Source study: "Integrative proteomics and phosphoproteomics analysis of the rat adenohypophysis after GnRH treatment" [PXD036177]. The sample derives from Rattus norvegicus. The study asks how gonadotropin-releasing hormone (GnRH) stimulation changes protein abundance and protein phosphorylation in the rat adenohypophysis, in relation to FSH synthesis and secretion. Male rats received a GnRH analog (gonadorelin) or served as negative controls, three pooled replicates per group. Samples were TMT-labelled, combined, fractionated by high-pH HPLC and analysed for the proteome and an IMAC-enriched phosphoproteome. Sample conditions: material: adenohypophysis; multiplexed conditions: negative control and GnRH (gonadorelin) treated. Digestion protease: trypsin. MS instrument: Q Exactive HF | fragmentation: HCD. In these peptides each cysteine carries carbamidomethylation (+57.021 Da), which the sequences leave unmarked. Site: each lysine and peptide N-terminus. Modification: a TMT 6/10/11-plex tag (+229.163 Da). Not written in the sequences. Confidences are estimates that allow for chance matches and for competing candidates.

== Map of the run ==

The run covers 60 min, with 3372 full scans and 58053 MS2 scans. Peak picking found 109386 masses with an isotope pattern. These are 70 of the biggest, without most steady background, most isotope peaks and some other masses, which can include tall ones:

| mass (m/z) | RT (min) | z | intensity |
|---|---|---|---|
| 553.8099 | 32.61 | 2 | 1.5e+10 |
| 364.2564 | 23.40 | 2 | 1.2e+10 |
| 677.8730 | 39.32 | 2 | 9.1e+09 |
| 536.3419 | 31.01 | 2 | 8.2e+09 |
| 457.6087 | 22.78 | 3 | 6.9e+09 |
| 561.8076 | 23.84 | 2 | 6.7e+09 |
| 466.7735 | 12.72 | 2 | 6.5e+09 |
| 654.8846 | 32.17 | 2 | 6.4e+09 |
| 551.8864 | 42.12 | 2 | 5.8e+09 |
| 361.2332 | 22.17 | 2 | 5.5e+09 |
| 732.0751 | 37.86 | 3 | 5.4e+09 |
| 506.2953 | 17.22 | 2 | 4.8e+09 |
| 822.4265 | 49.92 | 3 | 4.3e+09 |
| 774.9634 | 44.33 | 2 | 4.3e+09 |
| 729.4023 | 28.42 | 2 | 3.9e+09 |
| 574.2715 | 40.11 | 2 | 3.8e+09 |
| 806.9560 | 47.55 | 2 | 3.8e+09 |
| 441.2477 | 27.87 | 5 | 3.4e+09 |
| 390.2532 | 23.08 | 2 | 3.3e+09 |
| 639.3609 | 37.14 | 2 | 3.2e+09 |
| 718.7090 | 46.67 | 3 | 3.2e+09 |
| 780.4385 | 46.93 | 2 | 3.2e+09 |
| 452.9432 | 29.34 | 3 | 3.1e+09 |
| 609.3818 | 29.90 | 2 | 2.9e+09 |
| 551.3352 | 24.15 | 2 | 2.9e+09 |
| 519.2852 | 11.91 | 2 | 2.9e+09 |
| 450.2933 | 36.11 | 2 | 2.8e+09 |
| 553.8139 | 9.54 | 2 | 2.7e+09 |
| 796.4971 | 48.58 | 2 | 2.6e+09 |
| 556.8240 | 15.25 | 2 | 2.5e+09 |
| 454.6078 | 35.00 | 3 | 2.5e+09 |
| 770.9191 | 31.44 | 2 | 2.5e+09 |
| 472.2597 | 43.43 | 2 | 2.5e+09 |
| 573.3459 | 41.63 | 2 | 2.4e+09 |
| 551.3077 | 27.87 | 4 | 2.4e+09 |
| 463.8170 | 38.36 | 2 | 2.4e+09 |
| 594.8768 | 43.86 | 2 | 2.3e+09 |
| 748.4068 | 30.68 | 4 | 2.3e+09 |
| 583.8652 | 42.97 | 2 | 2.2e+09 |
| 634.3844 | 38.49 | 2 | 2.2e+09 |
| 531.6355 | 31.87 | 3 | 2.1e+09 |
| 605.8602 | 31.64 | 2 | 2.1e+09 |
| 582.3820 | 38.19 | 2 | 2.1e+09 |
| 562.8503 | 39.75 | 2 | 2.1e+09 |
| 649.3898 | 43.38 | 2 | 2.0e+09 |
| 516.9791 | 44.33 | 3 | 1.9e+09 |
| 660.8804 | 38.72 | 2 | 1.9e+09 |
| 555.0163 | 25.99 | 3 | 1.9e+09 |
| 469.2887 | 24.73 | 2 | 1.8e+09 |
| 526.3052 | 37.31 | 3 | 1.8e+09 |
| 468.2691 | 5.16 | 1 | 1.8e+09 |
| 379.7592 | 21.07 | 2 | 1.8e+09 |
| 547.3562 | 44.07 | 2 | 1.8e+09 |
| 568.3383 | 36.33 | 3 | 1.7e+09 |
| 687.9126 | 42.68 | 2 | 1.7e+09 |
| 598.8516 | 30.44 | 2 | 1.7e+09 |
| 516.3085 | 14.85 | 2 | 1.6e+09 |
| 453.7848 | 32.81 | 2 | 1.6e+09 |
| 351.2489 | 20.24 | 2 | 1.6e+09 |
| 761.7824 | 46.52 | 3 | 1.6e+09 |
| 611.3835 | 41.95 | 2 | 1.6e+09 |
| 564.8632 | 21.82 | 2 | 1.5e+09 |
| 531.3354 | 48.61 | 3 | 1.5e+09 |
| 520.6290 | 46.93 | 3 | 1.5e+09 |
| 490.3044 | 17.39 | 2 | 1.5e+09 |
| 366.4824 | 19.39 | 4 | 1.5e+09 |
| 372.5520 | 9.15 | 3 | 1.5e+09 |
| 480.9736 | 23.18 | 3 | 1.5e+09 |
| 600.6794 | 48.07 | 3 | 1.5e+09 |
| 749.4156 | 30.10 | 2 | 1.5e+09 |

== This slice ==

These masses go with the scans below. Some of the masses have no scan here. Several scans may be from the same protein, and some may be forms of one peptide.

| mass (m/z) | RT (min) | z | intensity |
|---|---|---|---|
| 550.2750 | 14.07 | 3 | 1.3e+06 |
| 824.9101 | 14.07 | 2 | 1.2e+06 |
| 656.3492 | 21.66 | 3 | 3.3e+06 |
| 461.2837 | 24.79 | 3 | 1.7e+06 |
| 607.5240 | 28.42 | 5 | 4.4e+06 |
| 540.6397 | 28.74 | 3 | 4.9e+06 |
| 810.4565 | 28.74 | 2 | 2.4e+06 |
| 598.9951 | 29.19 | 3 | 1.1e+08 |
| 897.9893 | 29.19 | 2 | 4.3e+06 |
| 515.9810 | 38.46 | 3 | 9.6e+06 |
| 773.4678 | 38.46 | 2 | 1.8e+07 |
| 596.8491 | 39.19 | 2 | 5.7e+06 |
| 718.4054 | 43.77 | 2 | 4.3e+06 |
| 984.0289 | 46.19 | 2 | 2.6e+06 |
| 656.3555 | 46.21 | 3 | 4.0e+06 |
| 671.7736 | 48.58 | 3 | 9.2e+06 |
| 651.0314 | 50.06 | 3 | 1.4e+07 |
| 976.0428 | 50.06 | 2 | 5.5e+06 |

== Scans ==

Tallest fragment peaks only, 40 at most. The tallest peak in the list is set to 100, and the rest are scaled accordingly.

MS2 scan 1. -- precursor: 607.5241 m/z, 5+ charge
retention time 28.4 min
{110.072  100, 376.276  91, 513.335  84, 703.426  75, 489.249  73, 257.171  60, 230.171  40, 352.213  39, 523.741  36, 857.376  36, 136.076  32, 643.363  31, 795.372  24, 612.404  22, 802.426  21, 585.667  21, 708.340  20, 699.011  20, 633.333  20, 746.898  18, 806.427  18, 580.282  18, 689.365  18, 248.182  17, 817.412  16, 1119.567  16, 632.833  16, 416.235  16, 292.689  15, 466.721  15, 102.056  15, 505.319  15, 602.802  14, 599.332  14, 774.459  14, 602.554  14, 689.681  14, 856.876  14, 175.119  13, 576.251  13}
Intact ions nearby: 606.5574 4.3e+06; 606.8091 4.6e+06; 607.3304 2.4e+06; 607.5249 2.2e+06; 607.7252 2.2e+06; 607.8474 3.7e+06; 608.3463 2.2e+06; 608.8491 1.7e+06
Call: DACIIEKGEEHCGHLIEAHK, high
Source protein: Cytochrome c oxidase copper chaperone (Cox17, Q76MV3)
Matched peaks: {"102.056": "immonium E", "110.072": "immonium H", "230.171": "cleaved tag", "257.171": "y2++", "292.689": "y3++", "376.276": "y1+", "416.235": "b2+", "513.335": "y2+", "699.011": "b14+++", "802.426": "b5+", "817.412": "b17+++"}
Likely also present: DINAYNGAAPTEK [z=3] - y2+ 505.319, b4+ 643.363, y5+ 774.459, b5+ 806.427, b9+ 1119.567

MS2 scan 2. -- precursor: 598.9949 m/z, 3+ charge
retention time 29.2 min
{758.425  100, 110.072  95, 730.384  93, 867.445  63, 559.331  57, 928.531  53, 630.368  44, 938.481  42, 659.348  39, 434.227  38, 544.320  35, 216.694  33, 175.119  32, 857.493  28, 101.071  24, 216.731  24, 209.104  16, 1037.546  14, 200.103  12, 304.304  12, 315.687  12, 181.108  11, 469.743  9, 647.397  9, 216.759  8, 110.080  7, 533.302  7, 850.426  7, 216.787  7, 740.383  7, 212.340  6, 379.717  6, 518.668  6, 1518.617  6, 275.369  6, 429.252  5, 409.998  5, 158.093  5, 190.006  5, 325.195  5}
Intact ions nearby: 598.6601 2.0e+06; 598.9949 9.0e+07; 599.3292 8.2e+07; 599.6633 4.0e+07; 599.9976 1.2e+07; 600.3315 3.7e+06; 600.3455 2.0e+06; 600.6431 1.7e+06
Call: SLEAQVAHADQQLR, very high
Source protein: Nuclear mitotic apparatus protein 1 (Numa1, F1LW91)
Matched peaks: {"101.071": "immonium Q", "110.072": "immonium H", "158.093": "y1-NH3+", "175.119": "y1+", "181.108": "int AH-CO", "200.103": "int AQ", "209.104": "int AH", "434.227": "y7++", "469.743": "y8++", "533.302": "b8++", "544.320": "y4+", "559.331": "b3+", "630.368": "b4+", "659.348": "y5+", "730.384": "y6+", "758.425": "b5+", "850.426": "y7-NH3+", "857.493": "b6+", "867.445": "y7+", "928.531": "b7+", "938.481": "y8+", "1037.546": "y9+"}

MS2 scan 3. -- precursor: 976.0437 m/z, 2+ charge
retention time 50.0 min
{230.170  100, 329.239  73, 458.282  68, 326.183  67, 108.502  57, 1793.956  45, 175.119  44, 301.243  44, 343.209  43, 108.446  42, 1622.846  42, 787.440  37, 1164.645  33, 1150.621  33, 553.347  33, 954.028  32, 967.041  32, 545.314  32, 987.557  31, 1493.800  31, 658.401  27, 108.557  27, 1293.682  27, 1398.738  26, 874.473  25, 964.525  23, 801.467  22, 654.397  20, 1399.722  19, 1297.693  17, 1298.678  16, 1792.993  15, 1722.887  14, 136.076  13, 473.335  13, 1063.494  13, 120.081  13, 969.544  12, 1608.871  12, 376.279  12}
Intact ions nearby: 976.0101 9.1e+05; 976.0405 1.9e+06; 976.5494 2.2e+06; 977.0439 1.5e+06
Call: VESLESLYFTPIPAR, very high
Source protein: Nuclear mitotic apparatus protein 1 (Numa1, F1LW91)
Matched peaks: {"120.081": "immonium F", "136.076": "immonium Y", "175.119": "y1+", "230.170": "cleaved tag", "301.243": "a1+", "326.183": "y3-NH3+", "329.239": "b1+", "343.209": "y3+", "458.282": "b2+", "545.314": "b3+", "553.347": "y5+", "654.397": "y6+", "658.401": "b4+", "787.440": "b5+", "801.467": "y7+", "874.473": "b6+", "964.525": "y8+", "967.041": "precursor-H2O++", "969.544": "b7-H2O+", "987.557": "b7+", "1150.621": "b8+", "1164.645": "y10+", "1293.682": "y11+", "1297.693": "b9+", "1398.738": "b10+", "1493.800": "y13+", "1608.871": "b12+", "1622.846": "y14+"}

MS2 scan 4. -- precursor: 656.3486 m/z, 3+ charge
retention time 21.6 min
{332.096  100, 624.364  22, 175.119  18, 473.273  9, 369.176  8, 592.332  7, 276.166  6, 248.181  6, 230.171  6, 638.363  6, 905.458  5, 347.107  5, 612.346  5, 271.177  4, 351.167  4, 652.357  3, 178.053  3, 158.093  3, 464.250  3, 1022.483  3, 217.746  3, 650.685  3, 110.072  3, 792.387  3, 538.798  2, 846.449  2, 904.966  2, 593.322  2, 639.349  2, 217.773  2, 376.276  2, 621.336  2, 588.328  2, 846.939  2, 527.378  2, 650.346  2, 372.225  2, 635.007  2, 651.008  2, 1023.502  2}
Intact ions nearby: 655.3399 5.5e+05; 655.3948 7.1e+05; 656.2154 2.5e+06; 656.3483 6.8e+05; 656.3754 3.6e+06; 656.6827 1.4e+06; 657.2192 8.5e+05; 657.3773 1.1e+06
Call: NKEDMVQATSETR, very high
Source protein: Integrin alpha-2 (Itga2, A0A0G2K470)
Matched peaks: {"158.093": "y1-NH3+", "175.119": "y1+", "230.171": "cleaved tag", "276.166": "y2+", "473.273": "b4++", "538.798": "b5++", "588.328": "b6++", "650.346": "precursor-H2O+++", "650.685": "precursor-H2O+++ iso1", "652.357": "b7++", "792.387": "y7+", "846.449": "b11++", "1022.483": "y9+"}

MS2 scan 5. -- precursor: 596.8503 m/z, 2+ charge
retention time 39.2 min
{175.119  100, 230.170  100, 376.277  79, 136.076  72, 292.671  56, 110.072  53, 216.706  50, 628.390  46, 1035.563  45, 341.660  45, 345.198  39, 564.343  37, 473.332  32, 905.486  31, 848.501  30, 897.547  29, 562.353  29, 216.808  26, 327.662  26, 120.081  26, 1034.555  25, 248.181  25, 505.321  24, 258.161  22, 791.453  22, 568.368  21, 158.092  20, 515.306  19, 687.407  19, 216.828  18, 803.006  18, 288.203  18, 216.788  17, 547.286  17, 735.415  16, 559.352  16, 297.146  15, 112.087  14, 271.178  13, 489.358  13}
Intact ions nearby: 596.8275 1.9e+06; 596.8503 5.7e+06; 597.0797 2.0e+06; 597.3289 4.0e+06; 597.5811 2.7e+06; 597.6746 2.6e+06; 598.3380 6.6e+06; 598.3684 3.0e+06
Call: DIGLYNLR, very high
Source protein: Insulin-like growth factor 1 receptor (Igf1r, P24062)
Matched peaks: {"112.087": "immonium R-NH3", "136.076": "immonium Y", "158.092": "y1-NH3+", "175.119": "y1+", "230.170": "cleaved tag", "271.178": "y2-NH3+", "288.203": "y2+", "345.198": "b1+", "515.306": "b3+", "628.390": "b4+", "735.415": "y6+", "791.453": "b5+", "848.501": "y7+", "905.486": "b6+"}

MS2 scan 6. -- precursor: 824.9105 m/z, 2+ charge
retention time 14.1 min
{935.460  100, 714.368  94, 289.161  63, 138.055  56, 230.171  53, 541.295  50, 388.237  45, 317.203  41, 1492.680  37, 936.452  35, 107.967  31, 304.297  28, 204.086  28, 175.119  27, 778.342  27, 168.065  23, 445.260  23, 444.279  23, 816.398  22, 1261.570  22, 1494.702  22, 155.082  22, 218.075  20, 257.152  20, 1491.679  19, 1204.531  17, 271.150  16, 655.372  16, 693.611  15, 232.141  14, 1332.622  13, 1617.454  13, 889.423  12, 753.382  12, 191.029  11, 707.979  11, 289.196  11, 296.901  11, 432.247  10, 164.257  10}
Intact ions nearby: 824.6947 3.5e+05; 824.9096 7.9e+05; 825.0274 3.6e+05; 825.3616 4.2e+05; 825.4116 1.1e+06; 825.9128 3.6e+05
Call: SAGPGDGSAGSISSGGR, high
Source protein: Sosondowah ankyrin repeat domain family member C (Sowahc, A0A8I5ZZT6)
Matched peaks: {"155.082": "int GP", "175.119": "y1+", "230.171": "cleaved tag", "232.141": "y2+", "271.150": "y3-H2O+", "289.161": "y3+", "317.203": "b1+", "388.237": "b2+", "445.260": "b3+", "714.368": "b6+", "753.382": "b7-H2O+", "816.398": "precursor-NH3++", "935.460": "y11+", "1204.531": "y14+", "1261.570": "y15+", "1332.622": "y16+"}

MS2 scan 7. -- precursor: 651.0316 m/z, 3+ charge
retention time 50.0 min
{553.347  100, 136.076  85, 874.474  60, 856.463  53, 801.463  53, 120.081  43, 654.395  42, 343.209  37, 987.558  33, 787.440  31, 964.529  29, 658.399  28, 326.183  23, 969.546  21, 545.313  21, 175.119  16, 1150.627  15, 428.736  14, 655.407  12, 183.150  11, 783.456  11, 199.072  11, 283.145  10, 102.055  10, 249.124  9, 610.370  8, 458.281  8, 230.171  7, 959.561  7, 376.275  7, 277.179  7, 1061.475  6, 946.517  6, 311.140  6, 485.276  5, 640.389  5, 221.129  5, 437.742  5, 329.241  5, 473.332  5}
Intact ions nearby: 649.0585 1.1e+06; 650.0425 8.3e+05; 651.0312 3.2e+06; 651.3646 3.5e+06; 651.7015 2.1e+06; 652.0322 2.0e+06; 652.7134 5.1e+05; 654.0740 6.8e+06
Same neutral mass as scan 3, at another charge and at about the same time. Recurring here: scan 3's b7+, b8+, y1+, y3+, y5+, y6+, y7+ and y8+.
Call: VESLESLYFTPIPAR, very high
Source protein: Nuclear mitotic apparatus protein 1 (Numa1, F1LW91)
Matched peaks: {"102.055": "immonium E", "120.081": "immonium F", "136.076": "immonium Y", "175.119": "y1+", "221.129": "int FT-CO", "230.171": "cleaved tag", "249.124": "int FT", "277.179": "y5++", "283.145": "int YF-CO", "311.140": "int YF", "326.183": "y3-NH3+", "329.241": "b1+", "343.209": "y3+", "458.281": "b2+", "545.313": "b3+", "553.347": "y5+", "640.389": "b4-H2O+", "654.395": "y6+", "658.399": "b4+", "783.456": "y7-H2O+", "787.440": "b5+", "801.463": "y7+", "856.463": "b6-H2O+", "874.474": "b6+", "946.517": "y8-H2O+", "959.561": "a7+", "964.529": "y8+", "969.546": "b7-H2O+", "987.558": "b7+", "1150.627": "b8+"}

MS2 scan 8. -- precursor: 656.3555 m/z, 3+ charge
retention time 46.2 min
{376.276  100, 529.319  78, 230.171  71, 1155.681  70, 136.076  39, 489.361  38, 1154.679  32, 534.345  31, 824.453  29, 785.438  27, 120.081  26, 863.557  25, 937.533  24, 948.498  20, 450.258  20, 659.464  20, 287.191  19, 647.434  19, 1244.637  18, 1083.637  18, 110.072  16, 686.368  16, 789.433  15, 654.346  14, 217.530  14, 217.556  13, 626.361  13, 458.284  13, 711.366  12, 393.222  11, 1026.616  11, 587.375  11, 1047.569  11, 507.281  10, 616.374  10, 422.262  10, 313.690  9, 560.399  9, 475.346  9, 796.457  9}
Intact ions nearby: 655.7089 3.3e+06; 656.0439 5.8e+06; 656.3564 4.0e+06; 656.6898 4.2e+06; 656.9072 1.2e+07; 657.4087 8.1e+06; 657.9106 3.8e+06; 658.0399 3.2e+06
Call: DLAPPPEECLQLISR, high
Source protein: Nuclear pore complex protein Nup88 (Nup88, O08658)
Matched peaks: {"230.171": "cleaved tag", "458.284": "b2+", "529.319": "b3+", "616.374": "y5+", "626.361": "b4+", "711.366": "y12-NH3++", "1244.637": "y10+"}
Likely also present: GYGFGLIK [z=2] - y1+ 376.276, b2+ 450.258, y2+ 489.361, b3+ 507.281, b4+ 654.346, y4+ 659.464, b6+ 824.453, y6+ 863.557, b7+ 937.533, y7+ 1026.616

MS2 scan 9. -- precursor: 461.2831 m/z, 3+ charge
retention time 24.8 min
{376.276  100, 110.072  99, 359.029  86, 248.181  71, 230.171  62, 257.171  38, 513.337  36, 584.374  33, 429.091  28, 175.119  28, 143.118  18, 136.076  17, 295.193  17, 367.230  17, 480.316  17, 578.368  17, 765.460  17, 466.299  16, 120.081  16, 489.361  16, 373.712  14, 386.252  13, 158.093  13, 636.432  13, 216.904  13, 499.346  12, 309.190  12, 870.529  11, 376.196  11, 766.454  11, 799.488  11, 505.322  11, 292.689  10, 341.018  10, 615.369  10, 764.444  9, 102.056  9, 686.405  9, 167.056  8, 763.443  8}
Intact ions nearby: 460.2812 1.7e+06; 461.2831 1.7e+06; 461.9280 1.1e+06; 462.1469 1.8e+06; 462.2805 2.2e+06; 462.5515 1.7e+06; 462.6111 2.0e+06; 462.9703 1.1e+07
Call: HIHEFLK, very high
Source protein: Tenascin XB (Tnxb, A0A8I6AJ44)
Matched peaks: {"102.056": "immonium E", "110.072": "immonium H", "120.081": "immonium F", "230.171": "cleaved tag", "309.190": "b3++", "367.230": "b1+", "373.712": "b4++", "376.276": "y1+", "480.316": "b2+", "489.361": "y2+", "636.432": "y3+"}

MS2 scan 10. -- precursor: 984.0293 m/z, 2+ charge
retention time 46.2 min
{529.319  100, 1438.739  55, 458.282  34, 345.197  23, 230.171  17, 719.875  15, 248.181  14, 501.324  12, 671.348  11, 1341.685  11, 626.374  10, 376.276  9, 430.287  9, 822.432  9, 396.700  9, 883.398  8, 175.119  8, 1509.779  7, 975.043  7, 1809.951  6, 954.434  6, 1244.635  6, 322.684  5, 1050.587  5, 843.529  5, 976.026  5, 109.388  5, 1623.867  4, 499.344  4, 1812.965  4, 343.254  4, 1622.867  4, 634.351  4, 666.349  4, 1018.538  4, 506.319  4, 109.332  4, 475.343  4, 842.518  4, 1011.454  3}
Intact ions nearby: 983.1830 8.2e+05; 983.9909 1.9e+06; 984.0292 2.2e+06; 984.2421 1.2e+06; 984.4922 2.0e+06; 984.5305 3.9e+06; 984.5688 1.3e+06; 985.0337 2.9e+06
Same neutral mass as scan 8, at another charge and at about the same time. The peaks in common include that scan's b2+, b3+, b4+ and y10+.
Call: DLAPPPEECLQLISR, very high
Source protein: Nuclear pore complex protein Nup88 (Nup88, O08658)
Matched peaks: {"175.119": "y1+", "230.171": "cleaved tag", "345.197": "b1+", "430.287": "a2+", "458.282": "b2+", "501.324": "a3+", "529.319": "b3+", "626.374": "b4+", "671.348": "y11++", "719.875": "y12++", "1018.538": "y8+", "1244.635": "y10+", "1341.685": "y11+", "1438.739": "y12+", "1509.779": "y13+", "1622.867": "y14+", "1623.867": "y14+ iso1"}

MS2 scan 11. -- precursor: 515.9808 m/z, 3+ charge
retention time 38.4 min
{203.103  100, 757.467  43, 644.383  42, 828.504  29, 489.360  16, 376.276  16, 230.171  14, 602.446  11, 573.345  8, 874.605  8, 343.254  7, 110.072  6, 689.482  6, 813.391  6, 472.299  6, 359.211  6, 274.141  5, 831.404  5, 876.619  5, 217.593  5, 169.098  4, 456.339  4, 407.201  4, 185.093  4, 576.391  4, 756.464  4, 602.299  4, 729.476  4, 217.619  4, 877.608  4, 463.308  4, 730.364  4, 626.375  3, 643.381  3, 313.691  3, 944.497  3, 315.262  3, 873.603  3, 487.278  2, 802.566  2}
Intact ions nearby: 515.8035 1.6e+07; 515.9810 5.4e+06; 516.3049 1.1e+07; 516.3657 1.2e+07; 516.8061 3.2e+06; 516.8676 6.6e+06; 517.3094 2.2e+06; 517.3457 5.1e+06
Call: EQDQTLLLK, very high
Source protein: Cytoplasmic linker associated protein 1 (Clasp1, F1LNQ9)
Matched peaks: {"230.171": "cleaved tag", "359.211": "b1+", "376.276": "y1+", "487.278": "b2+", "489.360": "y2+", "602.299": "b3+", "602.446": "y3+", "730.364": "b4+", "813.391": "b5-H2O+", "831.404": "b5+", "944.497": "b6+"}

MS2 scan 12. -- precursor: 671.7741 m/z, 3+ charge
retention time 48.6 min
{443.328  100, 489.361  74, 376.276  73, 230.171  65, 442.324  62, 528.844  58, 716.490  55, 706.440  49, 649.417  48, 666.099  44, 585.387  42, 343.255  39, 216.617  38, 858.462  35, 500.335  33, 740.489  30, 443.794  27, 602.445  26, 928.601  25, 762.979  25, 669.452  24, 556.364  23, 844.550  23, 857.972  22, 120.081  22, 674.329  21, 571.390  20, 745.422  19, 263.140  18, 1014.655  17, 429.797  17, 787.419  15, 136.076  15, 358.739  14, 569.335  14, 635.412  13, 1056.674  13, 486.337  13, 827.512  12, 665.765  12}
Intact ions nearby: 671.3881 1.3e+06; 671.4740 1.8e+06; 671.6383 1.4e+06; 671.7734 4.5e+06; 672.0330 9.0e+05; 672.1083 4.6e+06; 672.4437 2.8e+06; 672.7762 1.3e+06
Call: KEGLLGLQNLLK, very high
Source protein: Cytoplasmic linker associated protein 1 (Clasp1, F1LNQ9)
Matched peaks: {"230.171": "cleaved tag", "358.739": "b2++", "376.276": "y1+", "443.794": "b4++", "489.361": "y2+", "500.335": "b5++", "528.844": "b6++", "585.387": "b7++", "602.445": "y3+", "649.417": "b8++", "665.765": "precursor-H2O+++", "666.099": "precursor-NH3+++", "706.440": "b9++", "716.490": "y4+", "762.979": "b10++", "827.512": "y5-NH3+", "844.550": "y5+", "1014.655": "y7+", "1056.674": "b6+"}

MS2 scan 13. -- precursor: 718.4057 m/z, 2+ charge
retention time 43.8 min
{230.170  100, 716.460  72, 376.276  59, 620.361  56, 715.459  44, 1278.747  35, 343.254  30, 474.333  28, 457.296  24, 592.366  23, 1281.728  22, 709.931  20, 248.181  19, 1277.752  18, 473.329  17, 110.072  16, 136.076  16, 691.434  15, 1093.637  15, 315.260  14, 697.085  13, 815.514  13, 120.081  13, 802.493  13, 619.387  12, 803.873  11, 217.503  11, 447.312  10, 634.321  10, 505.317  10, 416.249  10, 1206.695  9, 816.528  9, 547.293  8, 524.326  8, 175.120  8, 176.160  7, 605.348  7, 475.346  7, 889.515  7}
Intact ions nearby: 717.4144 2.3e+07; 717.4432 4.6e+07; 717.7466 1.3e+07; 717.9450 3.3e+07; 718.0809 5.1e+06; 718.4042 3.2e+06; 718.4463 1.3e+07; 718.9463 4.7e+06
Call: WMSPESLK, high
Source protein: Insulin-like growth factor 1 receptor (Igf1r, P24062) (or a close relative)
Matched peaks: {"230.170": "cleaved tag", "376.276": "y1+", "416.249": "b1+", "547.293": "b2+", "634.321": "b3+", "802.493": "y5+", "889.515": "y6+"}

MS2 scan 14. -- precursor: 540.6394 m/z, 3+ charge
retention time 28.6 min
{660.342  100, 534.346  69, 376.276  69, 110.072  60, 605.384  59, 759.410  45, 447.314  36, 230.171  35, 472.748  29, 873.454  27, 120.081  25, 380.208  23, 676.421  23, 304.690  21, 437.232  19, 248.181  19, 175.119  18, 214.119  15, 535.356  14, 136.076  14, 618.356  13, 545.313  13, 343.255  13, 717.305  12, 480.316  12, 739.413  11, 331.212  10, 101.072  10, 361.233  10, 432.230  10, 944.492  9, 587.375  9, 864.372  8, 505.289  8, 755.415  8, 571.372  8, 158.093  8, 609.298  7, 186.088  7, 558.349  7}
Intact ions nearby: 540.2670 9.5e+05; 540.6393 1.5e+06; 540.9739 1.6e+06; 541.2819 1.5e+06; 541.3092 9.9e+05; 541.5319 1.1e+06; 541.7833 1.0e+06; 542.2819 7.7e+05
Call: SDIDVNAAASAK, very high
Source protein: Cytoplasmic linker associated protein 1 (Clasp1, F1LNQ9)
Matched peaks: {"158.093": "int NA-CO", "186.088": "int NA", "214.119": "int VN", "230.171": "cleaved tag", "376.276": "y1+", "432.230": "b2+", "447.314": "y2+", "534.346": "y3+", "545.313": "b3+", "587.375": "y4-H2O+", "605.384": "y4+", "660.342": "b4+", "676.421": "y5+", "759.410": "b5+", "873.454": "b6+", "944.492": "b7+"}

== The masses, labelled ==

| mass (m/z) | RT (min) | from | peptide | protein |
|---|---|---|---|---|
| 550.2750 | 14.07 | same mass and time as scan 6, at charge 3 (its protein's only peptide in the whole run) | SAGPGDGSAGSISSGGR | Sowahc (rests on one peptide) |
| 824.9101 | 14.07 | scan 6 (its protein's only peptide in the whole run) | SAGPGDGSAGSISSGGR | Sowahc (rests on one peptide) |
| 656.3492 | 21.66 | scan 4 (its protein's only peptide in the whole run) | NKEDMVQATSETR | Itga2 (rests on one peptide) |
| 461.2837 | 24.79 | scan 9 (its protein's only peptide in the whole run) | HIHEFLK | Tnxb (rests on one peptide) |
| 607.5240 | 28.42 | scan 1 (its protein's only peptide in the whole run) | DACIIEKGEEHCGHLIEAHK | Cox17 (rests on one peptide) |
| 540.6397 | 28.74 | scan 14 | SDIDVNAAASAK | Clasp1 |
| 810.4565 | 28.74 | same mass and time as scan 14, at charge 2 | SDIDVNAAASAK | Clasp1 |
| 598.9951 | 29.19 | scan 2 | SLEAQVAHADQQLR | Numa1 |
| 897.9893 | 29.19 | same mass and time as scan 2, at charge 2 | SLEAQVAHADQQLR | Numa1 |
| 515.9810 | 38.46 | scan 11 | EQDQTLLLK | Clasp1 |
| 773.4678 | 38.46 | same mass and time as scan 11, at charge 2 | EQDQTLLLK | Clasp1 |
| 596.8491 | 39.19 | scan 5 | DIGLYNLR | Igf1r |
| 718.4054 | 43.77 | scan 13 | WMSPESLK | Igf1r (or a close relative) |
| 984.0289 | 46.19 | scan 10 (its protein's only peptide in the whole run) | DLAPPPEECLQLISR | Nup88 (rests on one peptide) |
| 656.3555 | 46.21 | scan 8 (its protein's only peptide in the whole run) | DLAPPPEECLQLISR | Nup88 (rests on one peptide) |
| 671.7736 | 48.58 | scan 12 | KEGLLGLQNLLK | Clasp1 |
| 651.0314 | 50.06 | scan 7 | VESLESLYFTPIPAR | Numa1 |
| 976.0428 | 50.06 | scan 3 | VESLESLYFTPIPAR | Numa1 |

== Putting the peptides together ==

- Scans 2, 3 and 7: 2 peptides of Nuclear mitotic apparatus protein 1 (Numa1, F1LW91). These scans cover residues 1676-1689 and 1761-1775 of its 2106 residues.
- Scans 5 and 13: 2 peptides of Insulin-like growth factor 1 receptor (Igf1r, P24062). These scans cover residues 127-134 and 1179-1186 of its 1370 residues. 1 of the peptides could also come from a close relative.
- Scans 11, 12 and 14: 3 peptides of Cytoplasmic linker associated protein 1 (Clasp1, F1LNQ9). These scans cover residues 109-117, 600-611 and 890-901 of its 1578 residues.